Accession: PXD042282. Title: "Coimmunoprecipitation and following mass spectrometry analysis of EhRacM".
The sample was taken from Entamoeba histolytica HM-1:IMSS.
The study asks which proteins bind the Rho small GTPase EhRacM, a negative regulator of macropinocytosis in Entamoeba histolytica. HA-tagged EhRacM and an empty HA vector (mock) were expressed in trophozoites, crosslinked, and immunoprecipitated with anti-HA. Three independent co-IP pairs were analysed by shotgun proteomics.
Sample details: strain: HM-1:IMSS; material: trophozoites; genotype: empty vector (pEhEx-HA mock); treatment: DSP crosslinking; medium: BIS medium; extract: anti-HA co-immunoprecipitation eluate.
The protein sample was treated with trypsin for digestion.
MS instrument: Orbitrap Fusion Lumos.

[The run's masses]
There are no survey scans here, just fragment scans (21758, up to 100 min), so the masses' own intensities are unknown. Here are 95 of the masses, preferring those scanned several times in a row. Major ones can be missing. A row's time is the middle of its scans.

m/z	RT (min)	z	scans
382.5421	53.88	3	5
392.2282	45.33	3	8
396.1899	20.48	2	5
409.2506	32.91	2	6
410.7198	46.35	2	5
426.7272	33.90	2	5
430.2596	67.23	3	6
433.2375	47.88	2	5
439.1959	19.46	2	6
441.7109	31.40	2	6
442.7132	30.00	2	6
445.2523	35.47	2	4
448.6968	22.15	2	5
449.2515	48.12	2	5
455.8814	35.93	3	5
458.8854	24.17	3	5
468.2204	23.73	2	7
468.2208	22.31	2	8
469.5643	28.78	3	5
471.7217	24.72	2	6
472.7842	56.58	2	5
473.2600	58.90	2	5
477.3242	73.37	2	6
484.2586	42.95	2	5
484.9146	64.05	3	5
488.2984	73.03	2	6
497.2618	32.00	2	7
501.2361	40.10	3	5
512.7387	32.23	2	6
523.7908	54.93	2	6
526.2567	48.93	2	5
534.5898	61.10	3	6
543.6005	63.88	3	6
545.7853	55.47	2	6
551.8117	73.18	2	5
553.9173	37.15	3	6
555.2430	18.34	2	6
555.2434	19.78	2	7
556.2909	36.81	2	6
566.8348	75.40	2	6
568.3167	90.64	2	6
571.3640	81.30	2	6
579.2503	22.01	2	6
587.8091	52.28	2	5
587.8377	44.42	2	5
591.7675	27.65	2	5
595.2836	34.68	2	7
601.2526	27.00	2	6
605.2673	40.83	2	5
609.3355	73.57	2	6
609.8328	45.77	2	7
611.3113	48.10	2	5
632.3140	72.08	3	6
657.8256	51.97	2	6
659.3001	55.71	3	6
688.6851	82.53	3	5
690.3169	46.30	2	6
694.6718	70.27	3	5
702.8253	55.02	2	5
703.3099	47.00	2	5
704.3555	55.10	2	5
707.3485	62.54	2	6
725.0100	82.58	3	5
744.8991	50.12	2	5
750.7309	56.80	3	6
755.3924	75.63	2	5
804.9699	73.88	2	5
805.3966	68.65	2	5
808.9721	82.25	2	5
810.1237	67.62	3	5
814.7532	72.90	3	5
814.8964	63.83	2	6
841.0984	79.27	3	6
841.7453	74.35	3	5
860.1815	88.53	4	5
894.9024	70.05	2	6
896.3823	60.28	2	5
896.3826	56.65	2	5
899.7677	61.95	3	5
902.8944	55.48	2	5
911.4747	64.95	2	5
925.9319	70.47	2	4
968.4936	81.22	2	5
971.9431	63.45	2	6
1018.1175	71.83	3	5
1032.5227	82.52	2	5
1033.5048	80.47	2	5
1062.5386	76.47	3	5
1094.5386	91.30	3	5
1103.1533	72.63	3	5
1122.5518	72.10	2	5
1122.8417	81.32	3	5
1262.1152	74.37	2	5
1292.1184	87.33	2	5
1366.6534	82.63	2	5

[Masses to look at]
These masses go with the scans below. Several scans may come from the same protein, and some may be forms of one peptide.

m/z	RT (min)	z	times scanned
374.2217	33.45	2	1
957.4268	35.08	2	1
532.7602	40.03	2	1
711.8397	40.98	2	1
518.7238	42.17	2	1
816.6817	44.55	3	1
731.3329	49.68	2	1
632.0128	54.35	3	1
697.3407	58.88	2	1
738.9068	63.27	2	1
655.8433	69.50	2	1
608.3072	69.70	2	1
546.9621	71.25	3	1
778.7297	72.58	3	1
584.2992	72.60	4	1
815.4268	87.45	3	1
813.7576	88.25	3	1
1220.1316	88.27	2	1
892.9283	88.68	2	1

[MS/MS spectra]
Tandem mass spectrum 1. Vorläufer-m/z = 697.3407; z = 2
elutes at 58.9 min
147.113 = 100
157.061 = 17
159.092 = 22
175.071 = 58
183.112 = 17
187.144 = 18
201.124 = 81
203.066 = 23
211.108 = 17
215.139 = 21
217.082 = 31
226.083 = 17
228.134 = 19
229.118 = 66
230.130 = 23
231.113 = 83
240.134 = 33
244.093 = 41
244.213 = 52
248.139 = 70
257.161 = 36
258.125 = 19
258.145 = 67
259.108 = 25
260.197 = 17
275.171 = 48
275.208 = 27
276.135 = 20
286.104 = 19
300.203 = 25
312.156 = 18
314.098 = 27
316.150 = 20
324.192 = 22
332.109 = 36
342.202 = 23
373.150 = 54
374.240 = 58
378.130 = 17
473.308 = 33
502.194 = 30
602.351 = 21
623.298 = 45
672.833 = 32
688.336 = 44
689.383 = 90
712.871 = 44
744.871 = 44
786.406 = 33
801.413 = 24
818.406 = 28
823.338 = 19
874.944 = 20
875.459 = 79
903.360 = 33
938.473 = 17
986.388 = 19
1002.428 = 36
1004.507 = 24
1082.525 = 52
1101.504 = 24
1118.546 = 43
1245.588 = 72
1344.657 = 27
Top hit: QFNEWSEVVQK
Confidence in the match: high, 99%
From: NAD synthetase, putative (EHI_134830, C4M032)
Peaks accounted for: {"y1": 147.11, "immonium W": 159.09, "int EV-CO": 201.12, "int EV-H2O": 211.11, "int SE": 217.08, "int NE-H2O": 226.08, "int VQ": 228.13, "int EV": 229.12, "int NE": 244.09, "a2": 248.14, "y2-H2O": 257.16, "b2-H2O": 258.13, "y2-NH3": 258.15, "b2-NH3": 259.11, "y2": 275.17, "b2": 276.14, "int SEV": 316.15, "b3-NH3": 373.15, "y3": 374.24, "y4": 473.31, "b4-NH3": 502.19, "y5": 602.35, "prec-H2O++": 688.34, "y6": 689.38, "y7": 875.46, "b7-H2O": 903.36, "b8-H2O": 1002.43, "y8": 1004.51, "b9-H2O": 1101.50, "y9": 1118.55}
Further peaks fit a co-eluting peptide: DSTDDTLVYGSHSYQYLK (3+), giving b2 203.07, y2 260.20, y6 801.41, y7 938.47, y9 1082.53, y10 1245.59, y11 1344.66

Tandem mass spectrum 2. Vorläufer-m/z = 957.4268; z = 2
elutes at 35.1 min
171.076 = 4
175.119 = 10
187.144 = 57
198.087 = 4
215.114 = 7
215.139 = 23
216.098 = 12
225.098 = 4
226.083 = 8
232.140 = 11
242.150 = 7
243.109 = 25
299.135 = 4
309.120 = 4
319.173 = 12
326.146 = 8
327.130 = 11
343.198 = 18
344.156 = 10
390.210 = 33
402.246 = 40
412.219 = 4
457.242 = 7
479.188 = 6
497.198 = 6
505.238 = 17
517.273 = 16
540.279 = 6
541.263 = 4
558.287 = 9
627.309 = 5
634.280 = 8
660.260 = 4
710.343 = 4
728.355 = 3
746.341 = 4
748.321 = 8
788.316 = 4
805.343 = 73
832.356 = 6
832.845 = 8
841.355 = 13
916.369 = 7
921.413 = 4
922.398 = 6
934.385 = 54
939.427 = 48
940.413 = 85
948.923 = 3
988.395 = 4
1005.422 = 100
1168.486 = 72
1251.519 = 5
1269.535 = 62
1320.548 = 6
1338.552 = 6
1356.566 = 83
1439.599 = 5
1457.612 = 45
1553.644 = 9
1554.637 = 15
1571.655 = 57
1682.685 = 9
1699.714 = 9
Top hit: TLQNTSTYAEGNEDASGR
Confidence in the match: high, 99%
From: Serine carboxypeptidase (S28) family protein (EHI_068090, C4LU03)
Peaks accounted for: {"y1": 175.12, "a2": 187.14, "int NT-H2O": 198.09, "y2-NH3": 215.11, "b2": 215.14, "int NT": 216.10, "y2": 232.14, "int LQ": 242.15, "int QN": 243.11, "y3": 319.17, "int QNT-H2O": 326.15, "b3": 343.20, "int QNT": 344.16, "y4": 390.21, "b4": 457.24, "y5": 505.24, "b5-H2O": 540.28, "b5-NH3": 541.26, "b5": 558.29, "b6-H2O": 627.31, "y6": 634.28, "b7-H2O": 728.36, "y7": 748.32, "y8-NH3": 788.32, "y8": 805.34, "y16-H2O++": 841.36, "y9-H2O": 916.37, "y9": 934.39, "y10-NH3": 988.40, "y10": 1005.42, "y11": 1168.49, "y12-H2O": 1251.52, "y12": 1269.54, "y13-H2O": 1338.55, "y13": 1356.57, "y14-H2O": 1439.60, "y14": 1457.61, "y15-H2O": 1553.64, "y15-NH3": 1554.64, "y15": 1571.66, "y16": 1699.71}

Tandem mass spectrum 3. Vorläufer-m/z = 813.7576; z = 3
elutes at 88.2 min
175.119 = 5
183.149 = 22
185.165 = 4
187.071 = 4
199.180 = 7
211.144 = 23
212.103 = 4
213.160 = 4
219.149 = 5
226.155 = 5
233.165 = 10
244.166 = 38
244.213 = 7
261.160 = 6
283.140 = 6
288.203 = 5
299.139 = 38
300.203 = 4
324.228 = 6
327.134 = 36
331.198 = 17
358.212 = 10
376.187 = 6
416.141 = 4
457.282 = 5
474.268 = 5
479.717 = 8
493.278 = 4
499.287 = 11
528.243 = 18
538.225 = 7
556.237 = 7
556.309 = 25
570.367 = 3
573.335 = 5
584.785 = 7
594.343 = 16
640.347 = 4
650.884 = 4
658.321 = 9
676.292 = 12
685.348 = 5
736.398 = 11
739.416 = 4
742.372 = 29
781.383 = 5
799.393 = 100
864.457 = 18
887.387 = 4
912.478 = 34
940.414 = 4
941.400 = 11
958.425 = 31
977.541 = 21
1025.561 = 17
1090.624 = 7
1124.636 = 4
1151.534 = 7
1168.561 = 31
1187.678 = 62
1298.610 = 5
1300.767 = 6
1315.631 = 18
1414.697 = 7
Top hit: FLDANDPNAPLFVLLGGEGPASPK
Confidence in the match: high, 99%
From: Serine carboxypeptidase (S28) family protein (EHI_068090, C4LU03)
Peaks accounted for: {"int PL-CO": 183.15, "int VL-CO": 185.17, "int DA": 187.07, "int PL": 211.14, "int PN": 212.10, "int VL": 213.16, "y2-H2O": 226.16, "a2": 233.17, "y2": 244.17, "b2": 261.16, "int PNA": 283.14, "y3": 331.20, "int PLF": 358.21, "b3": 376.19, "int DAND": 416.14, "int PLFV": 457.28, "int PNAPL": 493.28, "y5": 499.29, "y6": 556.31, "int PLFVL": 570.37, "int PNAPLF": 640.35, "b6": 676.29, "y7": 685.35, "y8": 742.37, "y9-H2O": 781.38, "y9": 799.39, "b8": 887.39, "y10": 912.48, "b9-H2O": 940.41, "b9-NH3": 941.40, "b9": 958.43, "y11": 1025.56, "y12": 1124.64, "b11-NH3": 1151.53, "b11": 1168.56, "b12-NH3": 1298.61, "b12": 1315.63, "b13": 1414.70}
Further peaks fit a co-eluting peptide: YYLPIIQYVGELR (2+), giving y1 175.12, y2 288.20, b2 327.13, y4 474.27, y5 573.34, y6 736.40, y7 864.46, y8 977.54, y9 1090.62, y10 1187.68, y11 1300.77

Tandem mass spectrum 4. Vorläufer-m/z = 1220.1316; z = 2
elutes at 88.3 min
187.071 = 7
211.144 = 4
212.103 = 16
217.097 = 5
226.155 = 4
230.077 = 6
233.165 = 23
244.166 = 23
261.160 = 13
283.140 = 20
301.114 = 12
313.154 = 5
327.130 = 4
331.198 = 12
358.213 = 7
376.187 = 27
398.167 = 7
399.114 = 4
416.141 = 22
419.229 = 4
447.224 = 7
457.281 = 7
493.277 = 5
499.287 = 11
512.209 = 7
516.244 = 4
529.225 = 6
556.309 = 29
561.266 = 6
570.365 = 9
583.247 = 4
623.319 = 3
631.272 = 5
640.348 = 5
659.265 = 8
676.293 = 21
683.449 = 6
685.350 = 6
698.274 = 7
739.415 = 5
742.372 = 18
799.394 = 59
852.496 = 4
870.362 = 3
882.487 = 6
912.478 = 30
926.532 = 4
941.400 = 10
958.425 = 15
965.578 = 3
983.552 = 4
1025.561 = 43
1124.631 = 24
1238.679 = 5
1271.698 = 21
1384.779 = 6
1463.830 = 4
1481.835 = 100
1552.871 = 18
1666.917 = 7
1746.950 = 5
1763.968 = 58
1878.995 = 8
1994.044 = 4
The same neutral mass as scan 3, at another charge and at about the same time. The peaks in common include scan 3's y5, y6, y7, y8, y9, y10, y11 and y12.
Top hit: FLDANDPNAPLFVLLGGEGPASPK
Confidence in the match: high, 99%
From: Serine carboxypeptidase (S28) family protein (EHI_068090, C4LU03)
Peaks accounted for: {"int DA": 187.07, "int PL": 211.14, "int PN": 212.10, "y2-H2O": 226.16, "int ND": 230.08, "a2": 233.17, "y2": 244.17, "b2": 261.16, "int PNA": 283.14, "int DAN": 301.11, "int NDP": 327.13, "y3": 331.20, "int PLF": 358.21, "b3": 376.19, "int ANDP": 398.17, "int DAND": 416.14, "a4": 419.23, "b4": 447.22, "int PLFV": 457.28, "int PNAPL": 493.28, "y5": 499.29, "y6": 556.31, "b5": 561.27, "int PLFVL": 570.37, "int PNAPLF": 640.35, "b6-NH3": 659.27, "b6": 676.29, "int PLFVLL": 683.45, "y7": 685.35, "y8": 742.37, "y9": 799.39, "b8-NH3": 870.36, "y18++": 882.49, "y10": 912.48, "b9-NH3": 941.40, "b9": 958.43, "y11": 1025.56, "y12": 1124.63, "y13": 1271.70, "y14": 1384.78, "y15-H2O": 1463.83, "y15": 1481.84, "y16": 1552.87, "y17": 1666.92, "y18-NH3": 1746.95, "y18": 1763.97, "y19": 1879.00}

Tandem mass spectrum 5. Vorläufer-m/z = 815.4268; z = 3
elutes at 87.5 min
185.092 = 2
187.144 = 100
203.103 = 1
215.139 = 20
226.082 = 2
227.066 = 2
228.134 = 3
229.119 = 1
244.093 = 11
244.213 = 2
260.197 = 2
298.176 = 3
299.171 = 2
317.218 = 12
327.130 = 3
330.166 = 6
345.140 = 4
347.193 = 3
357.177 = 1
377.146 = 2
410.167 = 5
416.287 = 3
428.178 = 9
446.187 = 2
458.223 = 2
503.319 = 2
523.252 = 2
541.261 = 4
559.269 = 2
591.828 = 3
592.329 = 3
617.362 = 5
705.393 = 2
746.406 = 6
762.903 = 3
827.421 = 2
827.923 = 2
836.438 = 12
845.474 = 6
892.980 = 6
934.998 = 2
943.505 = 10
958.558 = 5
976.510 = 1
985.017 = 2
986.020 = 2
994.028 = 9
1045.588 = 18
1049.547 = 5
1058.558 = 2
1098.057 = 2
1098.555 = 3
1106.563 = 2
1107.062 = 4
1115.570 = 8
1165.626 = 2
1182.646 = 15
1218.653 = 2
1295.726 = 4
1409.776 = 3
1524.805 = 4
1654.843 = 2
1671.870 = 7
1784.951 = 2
Top hit: TIDQTTIFDNLHSLVENSVGLK
Confidence in the match: high, 99%
From: NAD synthetase, putative (EHI_134830, C4M032)
Peaks accounted for: {"int TT-H2O": 185.09, "a2": 187.14, "int TT": 203.10, "b2": 215.14, "int NL": 228.13, "int ID": 229.12, "int DQ": 244.09, "y2": 260.20, "y3": 317.22, "int DQT-H2O": 327.13, "b3": 330.17, "int DQT": 345.14, "int IDQ": 357.18, "int FDN": 377.15, "y4": 416.29, "int DQTT": 446.19, "b4": 458.22, "y5": 503.32, "b5-H2O": 541.26, "b5": 559.27, "y11++": 591.83, "y11++ isotope": 592.33, "y6": 617.36, "y13++": 705.39, "y7": 746.41, "y14++": 762.90, "y15-NH3++": 827.92, "y15++": 836.44, "y8": 845.47, "y16++": 892.98, "y17-NH3++": 935.00, "y17++": 943.51, "y9": 958.56, "y18-H2O++": 985.02, "y18++": 994.03, "y10": 1045.59, "y19-NH3++": 1049.55, "y20-H2O++": 1106.56, "y20-NH3++": 1107.06, "y20++": 1115.57, "y11-NH3": 1165.63, "y11": 1182.65, "y12": 1295.73, "y13": 1409.78, "y14": 1524.81, "y15-NH3": 1654.84, "y15": 1671.87, "y16": 1784.95}

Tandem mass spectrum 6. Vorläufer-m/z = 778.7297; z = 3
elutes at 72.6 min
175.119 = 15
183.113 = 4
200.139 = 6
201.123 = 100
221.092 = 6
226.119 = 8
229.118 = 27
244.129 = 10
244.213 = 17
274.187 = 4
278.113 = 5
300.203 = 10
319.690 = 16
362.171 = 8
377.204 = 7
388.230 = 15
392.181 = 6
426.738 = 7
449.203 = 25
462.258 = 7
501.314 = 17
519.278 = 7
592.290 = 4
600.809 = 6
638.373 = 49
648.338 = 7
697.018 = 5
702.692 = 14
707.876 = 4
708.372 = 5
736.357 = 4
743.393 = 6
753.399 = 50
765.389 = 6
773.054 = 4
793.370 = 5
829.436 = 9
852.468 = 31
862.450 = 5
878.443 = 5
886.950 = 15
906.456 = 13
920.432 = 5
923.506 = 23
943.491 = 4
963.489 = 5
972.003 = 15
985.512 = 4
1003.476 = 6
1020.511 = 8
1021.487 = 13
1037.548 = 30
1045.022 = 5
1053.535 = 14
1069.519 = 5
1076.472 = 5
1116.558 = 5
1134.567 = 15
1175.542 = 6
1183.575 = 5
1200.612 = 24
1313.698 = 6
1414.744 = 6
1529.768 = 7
Top hit: DIYGIDKDTLYNAVDHINVR
Confidence in the match: high, 99%
From: Serine carboxypeptidase (S28) family protein (EHI_068090, C4LU03)
Peaks accounted for: {"y1": 175.12, "a2": 201.12, "int YG": 221.09, "b2": 229.12, "int DK": 244.13, "y2": 274.19, "int YN": 278.11, "y5++": 319.69, "y6++": 377.20, "y3": 388.23, "b3": 392.18, "y7++": 426.74, "b4": 449.20, "y8++": 462.26, "y4": 501.31, "y9++": 519.28, "y10++": 600.81, "y5": 638.37, "y17+++": 648.34, "y18+++": 702.69, "y12++": 707.88, "y12++ isotope": 708.37, "y6": 753.40, "y13++": 765.39, "prec-NH3+++": 773.05, "y14++": 829.44, "y7": 852.47, "y15-NH3++": 878.44, "y15++": 886.95, "b8": 920.43, "y8": 923.51, "y16++": 943.49, "y17-NH3++": 963.49, "y17++": 972.00, "b9-H2O": 1003.48, "b9": 1021.49, "y9": 1037.55, "y18-NH3++": 1045.02, "y18++": 1053.54, "b10-H2O": 1116.56, "b10": 1134.57, "y10-NH3": 1183.58, "y10": 1200.61, "y11": 1313.70, "y12": 1414.74, "y13": 1529.77}

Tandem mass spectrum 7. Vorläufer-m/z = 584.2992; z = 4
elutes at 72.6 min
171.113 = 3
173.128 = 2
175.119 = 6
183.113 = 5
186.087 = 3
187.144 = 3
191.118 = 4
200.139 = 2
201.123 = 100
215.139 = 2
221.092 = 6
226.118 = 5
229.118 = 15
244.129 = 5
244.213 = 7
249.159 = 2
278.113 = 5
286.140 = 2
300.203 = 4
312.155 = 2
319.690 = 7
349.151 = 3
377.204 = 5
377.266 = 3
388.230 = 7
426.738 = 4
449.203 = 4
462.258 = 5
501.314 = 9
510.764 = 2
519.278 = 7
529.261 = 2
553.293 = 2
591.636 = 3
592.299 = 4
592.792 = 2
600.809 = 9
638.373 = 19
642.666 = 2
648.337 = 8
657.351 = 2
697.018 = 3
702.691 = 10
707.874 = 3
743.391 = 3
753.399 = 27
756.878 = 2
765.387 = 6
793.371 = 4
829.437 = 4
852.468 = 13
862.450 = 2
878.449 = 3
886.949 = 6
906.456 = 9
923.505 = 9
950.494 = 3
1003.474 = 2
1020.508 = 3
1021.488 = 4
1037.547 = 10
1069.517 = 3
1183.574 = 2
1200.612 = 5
Same neutral mass as scan 6, at another charge and at about the same time. Shared peaks include scan 6's y10, y10++, y12++, y13++, y14++, y15++, y17+++ and y18+++.
Top hit: DIYGIDKDTLYNAVDHINVR
Confidence in the match: high, 99%
From: Serine carboxypeptidase (S28) family protein (EHI_068090, C4LU03)
Peaks accounted for: {"int GI": 171.11, "y1": 175.12, "int NA": 186.09, "int TL-CO": 187.14, "a2": 201.12, "int TL": 215.14, "int YG": 221.09, "b2": 229.12, "int DK": 244.13, "int YN": 278.11, "int GID": 286.14, "y5++": 319.69, "int YNA": 349.15, "y6++": 377.20, "y3": 388.23, "y7++": 426.74, "b4": 449.20, "y8++": 462.26, "y4": 501.31, "y9-NH3++": 510.76, "y9++": 519.28, "y14+++": 553.29, "y15+++": 591.64, "y10-NH3++": 592.30, "y10++": 600.81, "y5": 638.37, "y17+++": 648.34, "y11++": 657.35, "y18+++": 702.69, "y12++": 707.87, "y6": 753.40, "y13-NH3++": 756.88, "y13++": 765.39, "y14++": 829.44, "y7": 852.47, "y15++": 886.95, "y8": 923.51, "b9-H2O": 1003.47, "b9": 1021.49, "y9": 1037.55, "y10-NH3": 1183.57, "y10": 1200.61}

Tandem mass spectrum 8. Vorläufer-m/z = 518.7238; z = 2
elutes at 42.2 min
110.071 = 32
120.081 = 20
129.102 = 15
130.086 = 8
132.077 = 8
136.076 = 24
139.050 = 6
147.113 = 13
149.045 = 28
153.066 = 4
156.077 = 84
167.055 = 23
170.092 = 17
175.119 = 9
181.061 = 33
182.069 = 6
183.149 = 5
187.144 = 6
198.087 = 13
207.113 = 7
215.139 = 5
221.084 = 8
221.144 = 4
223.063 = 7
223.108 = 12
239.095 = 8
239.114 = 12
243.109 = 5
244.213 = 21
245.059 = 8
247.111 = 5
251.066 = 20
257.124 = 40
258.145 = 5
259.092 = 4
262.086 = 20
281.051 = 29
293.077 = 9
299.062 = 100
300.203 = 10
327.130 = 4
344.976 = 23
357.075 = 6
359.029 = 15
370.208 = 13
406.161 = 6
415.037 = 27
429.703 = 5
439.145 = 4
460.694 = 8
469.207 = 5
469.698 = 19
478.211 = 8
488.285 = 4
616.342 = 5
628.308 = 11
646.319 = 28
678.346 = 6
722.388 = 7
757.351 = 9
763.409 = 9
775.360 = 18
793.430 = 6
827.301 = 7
Top hit: NM[Oxidation]EEFLTH
Confidence in the match: high, 99%
From: NAD synthetase, putative (EHI_134830, C4M032)
Peaks accounted for: {"immonium H": 110.07, "immonium F": 120.08, "y1": 156.08, "b2-CH4SO": 198.09, "y2-H2O": 239.11, "b2-NH3": 245.06, "y2": 257.12, "b2": 262.09, "b3-CH4SO": 327.13, "y3": 370.21, "int EEF": 406.16, "y5-H2O": 628.31, "y5": 646.32, "y6-H2O": 757.35, "y6": 775.36}

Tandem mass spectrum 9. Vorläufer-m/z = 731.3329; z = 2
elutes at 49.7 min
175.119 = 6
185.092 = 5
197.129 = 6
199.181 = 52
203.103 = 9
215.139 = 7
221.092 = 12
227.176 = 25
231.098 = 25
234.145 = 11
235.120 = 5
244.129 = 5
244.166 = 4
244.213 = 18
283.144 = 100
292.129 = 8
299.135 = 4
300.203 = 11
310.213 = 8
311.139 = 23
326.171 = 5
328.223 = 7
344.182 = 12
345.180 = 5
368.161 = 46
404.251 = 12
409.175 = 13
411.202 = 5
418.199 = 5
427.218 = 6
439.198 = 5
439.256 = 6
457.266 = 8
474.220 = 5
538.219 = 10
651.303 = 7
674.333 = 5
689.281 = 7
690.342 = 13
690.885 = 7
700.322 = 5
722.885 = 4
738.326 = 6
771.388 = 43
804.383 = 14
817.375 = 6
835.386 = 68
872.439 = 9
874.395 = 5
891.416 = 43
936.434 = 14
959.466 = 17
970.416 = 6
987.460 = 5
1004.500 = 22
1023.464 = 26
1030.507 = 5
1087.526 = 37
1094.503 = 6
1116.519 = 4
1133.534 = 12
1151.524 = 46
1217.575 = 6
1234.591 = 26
Top hit: FYGASTPSLEM[Oxidation]DK
Confidence in the match: high, 99%
From: Serine carboxypeptidase (S28) family protein (EHI_068090, C4LU03)
Peaks accounted for: {"int PS": 185.09, "int YG": 221.09, "y2-H2O": 244.13, "a2": 283.14, "int YGA": 292.13, "b2": 311.14, "y3-CH4SO": 345.18, "b3": 368.16, "y3": 409.18, "a4": 411.20, "y7++": 418.20, "int PSLE": 427.22, "b4": 439.20, "y4-CH4SO": 474.22, "y4": 538.22, "y5": 651.30, "y6-CH4SO": 674.33, "int PSLEM[Oxidation]D": 689.28, "y7-CH4SO": 771.39, "y7-H2O": 817.38, "y7": 835.39, "y8-CH4SO": 872.44, "y8": 936.43, "y9-CH4SO": 959.47, "y9": 1023.46, "y10-CH4SO": 1030.51, "y11-CH4SO": 1087.53, "y10": 1094.50, "y11": 1151.52}

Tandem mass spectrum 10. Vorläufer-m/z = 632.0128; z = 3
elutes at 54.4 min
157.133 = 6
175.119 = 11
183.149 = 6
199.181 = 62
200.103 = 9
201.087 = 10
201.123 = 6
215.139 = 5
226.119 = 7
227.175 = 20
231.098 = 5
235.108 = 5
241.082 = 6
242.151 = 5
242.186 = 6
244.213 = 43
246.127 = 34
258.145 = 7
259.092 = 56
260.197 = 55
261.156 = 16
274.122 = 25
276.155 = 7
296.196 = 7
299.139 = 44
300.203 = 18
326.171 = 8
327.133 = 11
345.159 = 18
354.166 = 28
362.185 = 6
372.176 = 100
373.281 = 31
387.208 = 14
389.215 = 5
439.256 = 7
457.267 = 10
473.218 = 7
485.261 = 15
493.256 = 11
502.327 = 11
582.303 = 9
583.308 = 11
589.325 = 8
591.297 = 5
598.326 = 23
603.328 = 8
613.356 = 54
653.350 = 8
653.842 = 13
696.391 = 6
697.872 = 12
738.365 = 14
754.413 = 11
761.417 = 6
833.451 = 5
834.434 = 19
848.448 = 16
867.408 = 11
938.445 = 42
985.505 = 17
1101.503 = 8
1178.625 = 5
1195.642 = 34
Top hit: ILC[Carbamidomethyl]LAQPIHSTASIQNK
Confidence in the match: high, 99%
From: NAD synthetase, putative (EHI_134830, C4M032)
Peaks accounted for: {"a2": 199.18, "b2": 227.18, "y2": 261.16, "int C[Carbamidomethyl]LA": 345.16, "b3": 387.21, "y3": 389.22, "int C[Carbamidomethyl]LAQ": 473.22, "y9++": 493.26, "y5": 589.33, "y11++": 598.33, "b12++": 653.35, "y12-NH3++": 653.84, "y13++": 697.87, "y14++": 754.41, "y7": 761.42, "y15++": 834.43, "y8": 848.45, "y9": 985.51, "y11-NH3": 1178.63, "y11": 1195.64}
Further peaks fit a co-eluting peptide: YYAEFTVDEK (2+), giving y2 276.16, b2 327.13, y5 591.30, y6 738.37, y7 867.41, y8 938.45, y9 1101.50

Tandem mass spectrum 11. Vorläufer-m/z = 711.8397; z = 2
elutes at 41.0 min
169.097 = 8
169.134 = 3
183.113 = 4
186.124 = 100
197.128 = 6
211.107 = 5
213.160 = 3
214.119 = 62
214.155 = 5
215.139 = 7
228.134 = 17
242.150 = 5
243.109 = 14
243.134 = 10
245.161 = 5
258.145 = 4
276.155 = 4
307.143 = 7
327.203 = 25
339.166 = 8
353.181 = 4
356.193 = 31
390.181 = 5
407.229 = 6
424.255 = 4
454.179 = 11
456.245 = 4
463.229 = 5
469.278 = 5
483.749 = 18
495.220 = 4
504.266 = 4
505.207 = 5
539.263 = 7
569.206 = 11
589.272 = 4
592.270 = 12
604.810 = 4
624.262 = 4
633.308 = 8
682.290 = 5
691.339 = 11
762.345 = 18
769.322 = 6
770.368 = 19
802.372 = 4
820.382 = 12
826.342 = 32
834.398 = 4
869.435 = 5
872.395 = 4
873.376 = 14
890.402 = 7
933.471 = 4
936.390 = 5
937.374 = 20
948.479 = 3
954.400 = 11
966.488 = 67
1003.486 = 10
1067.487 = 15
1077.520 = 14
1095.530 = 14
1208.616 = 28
Top hit: LNQLQGSIDM[Oxidation]C[Carbamidomethyl]K
Confidence in the match: high, 99%
From: Serine carboxypeptidase (S28) family protein (EHI_068090, C4LU03)
Peaks accounted for: {"b2-NH3": 211.11, "b2": 228.13, "int GSI": 258.15, "y2": 307.14, "b3-NH3": 339.17, "b3": 356.19, "y3-CH4SO": 390.18, "y3": 454.18, "b4": 469.28, "y4-CH4SO": 505.21, "y4": 569.21, "y10-H2O++": 589.27, "y5": 682.29, "y7-CH4SO": 762.35, "y6": 769.32, "y7": 826.34, "y8-CH4SO": 890.40, "y8-H2O": 936.39, "y8-NH3": 937.37, "y8": 954.40, "y9-CH4SO": 1003.49, "y9": 1067.49}
Further peaks fit a co-eluting peptide: NVLEPVHEEVEK (2+), giving b2 214.12, y2 276.16, b3 327.20, b4 456.25, y4 504.27, y5 633.31, y6 770.37, y7 869.44, y8 966.49, y9 1095.53, y10 1208.62

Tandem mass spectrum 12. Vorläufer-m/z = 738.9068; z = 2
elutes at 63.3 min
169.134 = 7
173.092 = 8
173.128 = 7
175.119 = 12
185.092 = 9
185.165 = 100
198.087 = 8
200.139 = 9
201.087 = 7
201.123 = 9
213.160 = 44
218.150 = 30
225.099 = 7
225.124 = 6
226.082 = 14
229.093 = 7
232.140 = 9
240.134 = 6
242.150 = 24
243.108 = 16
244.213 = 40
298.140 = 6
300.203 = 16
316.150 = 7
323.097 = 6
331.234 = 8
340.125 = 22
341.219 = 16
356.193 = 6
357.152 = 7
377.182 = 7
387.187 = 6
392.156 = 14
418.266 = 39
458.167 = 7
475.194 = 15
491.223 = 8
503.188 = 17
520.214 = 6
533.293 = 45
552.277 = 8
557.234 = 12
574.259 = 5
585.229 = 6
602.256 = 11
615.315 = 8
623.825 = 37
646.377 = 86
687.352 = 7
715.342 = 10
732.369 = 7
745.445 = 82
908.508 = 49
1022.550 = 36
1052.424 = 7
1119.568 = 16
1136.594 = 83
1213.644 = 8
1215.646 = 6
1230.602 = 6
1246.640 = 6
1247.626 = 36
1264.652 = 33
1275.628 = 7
Top hit: VLQNNYVIDSLAK
Confidence in the match: high, 99%
From: Serine carboxypeptidase (S28) family protein (EHI_068090, C4LU03)
Peaks accounted for: {"a2": 185.17, "y2-H2O": 200.14, "y2-NH3": 201.12, "b2": 213.16, "y2": 218.15, "int NN": 229.09, "int LQ": 242.15, "int QN": 243.11, "int IDS-H2O": 298.14, "int IDS": 316.15, "y3": 331.23, "b3": 341.22, "int LQN": 356.19, "int QNN": 357.15, "int NYV": 377.18, "int DSLA": 387.19, "int NNY": 392.16, "y4": 418.27, "int NNYV": 491.22, "int QNNY": 520.21, "y5": 533.29, "b5-NH3": 552.28, "y11-H2O++": 623.83, "y6": 646.38, "b6-NH3": 715.34, "b6": 732.37, "y7": 745.45, "y8": 908.51, "y9": 1022.55, "y10-NH3": 1119.57, "y10": 1136.59, "y11-H2O": 1246.64, "y11-NH3": 1247.63, "y11": 1264.65}

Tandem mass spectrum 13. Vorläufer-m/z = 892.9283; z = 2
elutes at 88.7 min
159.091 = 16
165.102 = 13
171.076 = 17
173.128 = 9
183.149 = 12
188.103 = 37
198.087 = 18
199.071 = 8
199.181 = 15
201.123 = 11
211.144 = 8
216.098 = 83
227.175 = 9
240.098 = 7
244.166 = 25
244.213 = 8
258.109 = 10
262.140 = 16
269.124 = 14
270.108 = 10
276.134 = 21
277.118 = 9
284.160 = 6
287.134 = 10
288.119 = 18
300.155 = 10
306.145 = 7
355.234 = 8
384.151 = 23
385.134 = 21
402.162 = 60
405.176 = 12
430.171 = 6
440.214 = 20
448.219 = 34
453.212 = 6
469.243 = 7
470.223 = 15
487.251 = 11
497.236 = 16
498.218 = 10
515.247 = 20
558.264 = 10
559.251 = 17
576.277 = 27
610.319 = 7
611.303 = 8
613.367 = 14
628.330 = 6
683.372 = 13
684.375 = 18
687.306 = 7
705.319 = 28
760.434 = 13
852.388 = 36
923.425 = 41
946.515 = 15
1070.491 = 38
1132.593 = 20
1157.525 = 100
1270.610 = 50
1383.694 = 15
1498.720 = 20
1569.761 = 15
Top hit: NTADLLSFAFEQWDK
Confidence in the match: high, 99%
From: Serine carboxypeptidase (S28) family protein (EHI_068090, C4LU03)
Peaks accounted for: {"immonium W": 159.09, "int LS-CO": 173.13, "a2": 188.10, "b2-H2O": 198.09, "b2-NH3": 199.07, "int LL-CO": 199.18, "int LS": 201.12, "b2": 216.10, "int LL": 227.18, "int EQ-H2O": 240.10, "int EQ": 258.11, "y2": 262.14, "b3-H2O": 269.12, "b3-NH3": 270.11, "int FE": 277.12, "b3": 287.13, "int TAD": 288.12, "int ADL": 300.16, "int SFA": 306.15, "b4-H2O": 384.15, "b4-NH3": 385.13, "b4": 402.16, "int FEQ": 405.18, "int QWD": 430.17, "y3": 448.22, "y7-H2O++": 453.21, "a5": 487.25, "b5-H2O": 497.24, "b5-NH3": 498.22, "b5": 515.25, "y4-H2O": 558.26, "y4-NH3": 559.25, "y4": 576.28, "b6-H2O": 610.32, "b6-NH3": 611.30, "b6": 628.33, "y5-H2O": 687.31, "y5": 705.32, "y6": 852.39, "y7": 923.43, "y8": 1070.49, "y9": 1157.53, "y10": 1270.61, "y11": 1383.69, "y12": 1498.72, "y13": 1569.76}

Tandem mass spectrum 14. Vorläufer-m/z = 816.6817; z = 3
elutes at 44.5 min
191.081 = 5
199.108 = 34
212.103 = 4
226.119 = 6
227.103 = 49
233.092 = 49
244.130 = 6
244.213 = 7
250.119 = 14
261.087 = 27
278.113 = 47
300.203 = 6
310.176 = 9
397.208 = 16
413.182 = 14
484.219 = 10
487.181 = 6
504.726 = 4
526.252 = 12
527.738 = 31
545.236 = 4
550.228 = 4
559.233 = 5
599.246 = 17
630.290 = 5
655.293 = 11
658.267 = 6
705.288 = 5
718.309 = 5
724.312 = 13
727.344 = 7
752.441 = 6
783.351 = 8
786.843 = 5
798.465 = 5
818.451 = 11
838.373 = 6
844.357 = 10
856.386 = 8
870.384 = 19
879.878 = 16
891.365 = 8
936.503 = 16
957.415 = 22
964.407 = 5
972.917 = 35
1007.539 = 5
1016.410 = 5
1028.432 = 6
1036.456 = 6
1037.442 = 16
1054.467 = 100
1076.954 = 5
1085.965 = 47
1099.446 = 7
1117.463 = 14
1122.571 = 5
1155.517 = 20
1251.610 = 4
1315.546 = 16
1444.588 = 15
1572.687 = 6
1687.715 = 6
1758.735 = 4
Top hit: YNPEWADKEC[Carbamidomethyl]TPSSQEESYK
Confidence in the match: high, 99%
From: Serine carboxypeptidase (S28) family protein (EHI_068090, C4LU03)
Peaks accounted for: {"y3++": 199.11, "int NP": 212.10, "int PE": 227.10, "int DK": 244.13, "a2": 250.12, "b2-NH3": 261.09, "b2": 278.11, "y2": 310.18, "y3": 397.21, "int PEW": 413.18, "int PEWA": 484.22, "b4-NH3": 487.18, "y4": 526.25, "y9++": 527.74, "int PEWAD": 599.25, "y5": 655.29, "int PSSQEE": 658.27, "y18+++": 724.31, "int PEWADK": 727.34, "y6": 783.35, "y13++": 786.84, "y14++": 844.36, "y7": 870.38, "y15++": 879.88, "y8": 957.42, "y16-NH3++": 964.41, "y16++": 972.92, "y17-H2O++": 1028.43, "y9-H2O": 1036.46, "y17++": 1037.44, "y9": 1054.47, "y18-H2O++": 1076.95, "y18++": 1085.97, "y10": 1155.52, "y11": 1315.55, "y12": 1444.59, "y13": 1572.69, "y14": 1687.72, "y15": 1758.74}
Further peaks fit a co-eluting peptide: M[Oxidation]SM[Oxidation]EDAPTVEYVTK (2+), giving y8 936.50, y9 1007.54, y10 1122.57, y11 1251.61

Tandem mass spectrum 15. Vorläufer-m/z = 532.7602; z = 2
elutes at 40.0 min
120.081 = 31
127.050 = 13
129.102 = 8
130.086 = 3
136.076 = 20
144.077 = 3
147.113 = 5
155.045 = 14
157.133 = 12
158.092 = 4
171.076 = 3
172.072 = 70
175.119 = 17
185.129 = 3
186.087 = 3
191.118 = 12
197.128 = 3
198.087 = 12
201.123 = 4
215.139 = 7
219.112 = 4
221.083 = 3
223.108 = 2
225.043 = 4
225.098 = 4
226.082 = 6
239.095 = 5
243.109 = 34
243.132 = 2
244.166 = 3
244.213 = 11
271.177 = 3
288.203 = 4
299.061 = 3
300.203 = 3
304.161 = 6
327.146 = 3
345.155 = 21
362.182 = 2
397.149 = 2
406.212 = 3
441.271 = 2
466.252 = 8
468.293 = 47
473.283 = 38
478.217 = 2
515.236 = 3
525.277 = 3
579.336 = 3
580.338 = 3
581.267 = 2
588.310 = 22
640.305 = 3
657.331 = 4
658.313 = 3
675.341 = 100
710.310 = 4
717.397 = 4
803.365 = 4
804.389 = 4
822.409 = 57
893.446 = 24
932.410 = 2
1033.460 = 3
Top hit: GNAFSDGQLR
Confidence in the match: high, 99%
From: NAD synthetase, putative (EHI_134830, C4M032)
Peaks accounted for: {"immonium F": 120.08, "a2": 144.08, "b2-NH3": 155.05, "y1-NH3": 158.09, "b2": 172.07, "y1": 175.12, "int NA": 186.09, "int AF-CO": 191.12, "int AF": 219.11, "b3-H2O": 225.10, "b3-NH3": 226.08, "b3": 243.11, "y2-NH3": 271.18, "y2": 288.20, "y4": 473.28, "y5": 588.31, "y6-H2O": 657.33, "y6-NH3": 658.31, "y6": 675.34, "y7": 822.41, "y8": 893.45}

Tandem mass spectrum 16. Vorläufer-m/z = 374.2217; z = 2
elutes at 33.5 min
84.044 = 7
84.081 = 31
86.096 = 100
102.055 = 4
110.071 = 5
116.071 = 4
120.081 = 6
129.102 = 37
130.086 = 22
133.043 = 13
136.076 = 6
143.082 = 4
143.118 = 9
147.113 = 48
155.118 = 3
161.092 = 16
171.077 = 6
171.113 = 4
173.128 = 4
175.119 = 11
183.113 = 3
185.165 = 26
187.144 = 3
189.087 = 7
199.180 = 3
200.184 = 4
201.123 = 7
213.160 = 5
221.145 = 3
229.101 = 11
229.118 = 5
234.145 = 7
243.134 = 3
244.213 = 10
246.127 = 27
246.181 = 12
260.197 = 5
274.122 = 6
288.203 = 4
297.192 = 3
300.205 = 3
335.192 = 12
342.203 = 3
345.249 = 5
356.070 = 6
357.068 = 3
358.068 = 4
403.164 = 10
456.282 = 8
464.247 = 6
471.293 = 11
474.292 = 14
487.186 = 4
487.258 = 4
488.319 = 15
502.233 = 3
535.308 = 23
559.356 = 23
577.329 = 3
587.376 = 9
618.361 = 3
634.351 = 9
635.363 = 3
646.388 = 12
Top hit: TSASLLR
Confidence in the match: fairly high, 95%
From: Uncharacterized protein (EHI_168300, C4M4P0)
Peaks accounted for: {"immonium L/I": 86.10, "a2": 161.09, "b2-H2O": 171.08, "y1": 175.12, "b2": 189.09, "y2": 288.20, "y4-NH3": 471.29, "y4": 488.32, "y5": 559.36, "y6": 646.39}

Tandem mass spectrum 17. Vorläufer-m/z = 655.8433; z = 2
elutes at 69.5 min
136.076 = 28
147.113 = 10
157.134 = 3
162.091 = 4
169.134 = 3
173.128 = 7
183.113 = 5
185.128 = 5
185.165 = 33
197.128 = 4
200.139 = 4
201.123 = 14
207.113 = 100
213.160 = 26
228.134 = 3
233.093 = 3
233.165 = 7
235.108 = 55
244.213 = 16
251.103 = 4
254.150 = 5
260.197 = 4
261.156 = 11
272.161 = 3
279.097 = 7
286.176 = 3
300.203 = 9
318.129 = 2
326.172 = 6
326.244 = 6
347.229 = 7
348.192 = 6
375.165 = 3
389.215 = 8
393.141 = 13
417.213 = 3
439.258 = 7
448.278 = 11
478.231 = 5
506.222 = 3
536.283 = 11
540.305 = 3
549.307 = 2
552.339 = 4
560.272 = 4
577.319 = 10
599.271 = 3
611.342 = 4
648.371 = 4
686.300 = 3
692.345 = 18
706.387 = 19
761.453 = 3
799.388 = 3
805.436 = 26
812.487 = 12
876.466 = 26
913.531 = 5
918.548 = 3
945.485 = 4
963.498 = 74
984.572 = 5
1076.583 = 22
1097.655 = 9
Top hit: SFISALDETSLK
Confidence in the match: high, 99%
From: NAD synthetase, putative (EHI_134830, C4M032)
Peaks accounted for: {"y1": 147.11, "int AL-CO": 157.13, "int IS-CO": 173.13, "int IS-H2O": 183.11, "int AL": 185.13, "int IS": 201.12, "a2": 207.11, "b2": 235.11, "int ISA-H2O": 254.15, "y2": 260.20, "int ISA": 272.16, "int ETS": 318.13, "y3": 347.23, "b3": 348.19, "b4-H2O": 417.21, "y4": 448.28, "y5": 577.32, "y6": 692.35, "y7": 805.44, "y8": 876.47, "y9-H2O": 945.49, "y9": 963.50, "y10": 1076.58}
Further peaks fit a co-eluting peptide: IVLATPVEIIKN (2+), giving b2 213.16, y2 261.16, b3 326.24, y7 812.49, y8 913.53, y9 984.57, y10 1097.66

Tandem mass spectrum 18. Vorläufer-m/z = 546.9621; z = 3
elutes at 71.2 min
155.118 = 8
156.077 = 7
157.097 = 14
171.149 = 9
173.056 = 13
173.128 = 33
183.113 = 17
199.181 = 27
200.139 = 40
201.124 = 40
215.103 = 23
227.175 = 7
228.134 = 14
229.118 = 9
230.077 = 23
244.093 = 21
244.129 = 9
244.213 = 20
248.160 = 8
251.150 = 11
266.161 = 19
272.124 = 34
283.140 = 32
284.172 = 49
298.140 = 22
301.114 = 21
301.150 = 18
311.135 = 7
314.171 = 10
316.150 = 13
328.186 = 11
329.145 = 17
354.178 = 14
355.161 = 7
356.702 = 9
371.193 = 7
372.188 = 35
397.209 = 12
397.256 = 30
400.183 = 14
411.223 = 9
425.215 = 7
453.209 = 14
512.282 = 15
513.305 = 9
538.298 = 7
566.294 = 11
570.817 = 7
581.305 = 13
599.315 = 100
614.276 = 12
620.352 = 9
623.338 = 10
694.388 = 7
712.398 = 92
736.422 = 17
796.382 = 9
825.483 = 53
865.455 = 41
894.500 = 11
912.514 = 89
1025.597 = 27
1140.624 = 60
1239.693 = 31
Top hit: AGDGVVDLSLISDLHK
Confidence in the match: high, 99%
From: NAD synthetase, putative (EHI_134830, C4M032)
Peaks accounted for: {"int GV": 157.10, "int GD": 173.06, "int LS-CO": 173.13, "int LS-H2O": 183.11, "int LI-CO": 199.18, "int LS": 201.12, "int VD": 215.10, "int LI": 227.18, "int DL": 229.12, "int GDG": 230.08, "b3": 244.09, "int LH": 251.15, "y2-H2O": 266.16, "int DGV": 272.12, "y2": 284.17, "int DLS-H2O": 298.14, "b4": 301.11, "int VVD": 314.17, "int DLS": 316.15, "int VDL": 328.19, "int GDGV": 329.15, "y6++": 356.70, "int DGVV": 371.19, "a5": 372.19, "y3": 397.26, "b5": 400.18, "int SDLH": 453.21, "y4": 512.28, "y9++": 513.31, "y10++": 570.82, "y5-H2O": 581.31, "y5": 599.32, "b7": 614.28, "y11++": 620.35, "y6-H2O": 694.39, "y6": 712.40, "b9-H2O": 796.38, "y7": 825.48, "y8-H2O": 894.50, "y8": 912.51, "y9": 1025.60, "y10": 1140.62, "y11": 1239.69}

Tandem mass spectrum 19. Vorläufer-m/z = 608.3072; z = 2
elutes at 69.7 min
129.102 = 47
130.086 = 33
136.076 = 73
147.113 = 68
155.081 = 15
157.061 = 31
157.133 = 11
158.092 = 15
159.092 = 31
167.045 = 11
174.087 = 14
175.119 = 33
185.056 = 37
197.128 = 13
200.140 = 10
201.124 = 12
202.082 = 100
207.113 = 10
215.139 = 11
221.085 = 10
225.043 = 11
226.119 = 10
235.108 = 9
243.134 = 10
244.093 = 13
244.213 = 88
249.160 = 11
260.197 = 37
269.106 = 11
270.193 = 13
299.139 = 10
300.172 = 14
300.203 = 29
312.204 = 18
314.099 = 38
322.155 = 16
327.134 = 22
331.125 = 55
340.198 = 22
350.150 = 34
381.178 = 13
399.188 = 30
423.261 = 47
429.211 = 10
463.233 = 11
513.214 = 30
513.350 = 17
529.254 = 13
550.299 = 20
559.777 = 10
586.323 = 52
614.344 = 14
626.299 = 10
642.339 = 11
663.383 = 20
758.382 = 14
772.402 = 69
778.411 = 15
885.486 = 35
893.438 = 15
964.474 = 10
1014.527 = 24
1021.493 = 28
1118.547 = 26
Top hit: SNELWYYIK
Confidence in the match: high, 99%
From: Uncharacterized protein (EHI_168300, C4M4P0)
Peaks accounted for: {"y1-H2O": 129.10, "y1-NH3": 130.09, "immonium Y": 136.08, "y1": 147.11, "immonium W": 159.09, "a2": 174.09, "b2-NH3": 185.06, "b2": 202.08, "int EL-CO": 215.14, "int EL": 243.13, "int NE": 244.09, "y2": 260.20, "int YY-CO": 299.14, "int LW": 300.17, "b3-NH3": 314.10, "int WY-CO": 322.16, "int YY": 327.13, "b3": 331.13, "int WY": 350.15, "y3": 423.26, "int ELW": 429.21, "int LWY": 463.23, "int WYY": 513.21, "y4": 586.32, "int LWYY": 626.30, "y5": 772.40, "y6": 885.49, "y7": 1014.53}

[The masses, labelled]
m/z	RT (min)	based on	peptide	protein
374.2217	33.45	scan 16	TSASLLR	Uncharacterized protein (C4M4P0)
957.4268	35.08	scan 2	TLQNTSTYAEGNEDASGR	Serine carboxypeptidase (S28) family protein (C4LU03)
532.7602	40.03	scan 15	GNAFSDGQLR	NAD synthetase, putative (C4M032)
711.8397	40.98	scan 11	LNQLQGSIDM[Oxidation]C[Carbamidomethyl]K	Serine carboxypeptidase (S28) family protein (C4LU03)
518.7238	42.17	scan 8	NM[Oxidation]EEFLTH	NAD synthetase, putative (C4M032)
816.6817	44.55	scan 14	YNPEWADKEC[Carbamidomethyl]TPSSQEESYK	Serine carboxypeptidase (S28) family protein (C4LU03)
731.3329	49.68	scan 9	FYGASTPSLEM[Oxidation]DK	Serine carboxypeptidase (S28) family protein (C4LU03)
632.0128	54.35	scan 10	ILC[Carbamidomethyl]LAQPIHSTASIQNK	NAD synthetase, putative (C4M032)
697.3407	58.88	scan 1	QFNEWSEVVQK	NAD synthetase, putative (C4M032)
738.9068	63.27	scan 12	VLQNNYVIDSLAK	Serine carboxypeptidase (S28) family protein (C4LU03)
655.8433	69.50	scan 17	SFISALDETSLK	NAD synthetase, putative (C4M032)
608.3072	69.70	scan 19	SNELWYYIK	Uncharacterized protein (C4M4P0)
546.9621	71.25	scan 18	AGDGVVDLSLISDLHK	NAD synthetase, putative (C4M032)
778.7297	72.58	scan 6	DIYGIDKDTLYNAVDHINVR	Serine carboxypeptidase (S28) family protein (C4LU03)
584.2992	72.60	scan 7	DIYGIDKDTLYNAVDHINVR	Serine carboxypeptidase (S28) family protein (C4LU03)
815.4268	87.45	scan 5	TIDQTTIFDNLHSLVENSVGLK	NAD synthetase, putative (C4M032)
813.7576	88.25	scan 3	FLDANDPNAPLFVLLGGEGPASPK	Serine carboxypeptidase (S28) family protein (C4LU03)
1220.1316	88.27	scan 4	FLDANDPNAPLFVLLGGEGPASPK	Serine carboxypeptidase (S28) family protein (C4LU03)
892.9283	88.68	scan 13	NTADLLSFAFEQWDK	Serine carboxypeptidase (S28) family protein (C4LU03)

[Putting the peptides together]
- Scans 1, 5, 8, 10, 15, 17 and 18: 7 peptides of NAD synthetase, putative (EHI_134830, C4M032). These scans cover residues 81-97, 111-142, 184-199, 257-279 and 299-306 of its 306 residues.
- Scans 2, 3, 4, 6, 7, 9, 11, 12, 13 and 14: 8 peptides of Serine carboxypeptidase (S28) family protein (EHI_068090, C4LU03). These scans cover residues 67-103, 116-128, 212-226, 304-341 and 368-399 of its 480 residues.
- Scans 16 and 19: 2 peptides of Uncharacterized protein (EHI_168300, C4M4P0). These scans cover residues 56-64 and 110-116 of its 157 residues.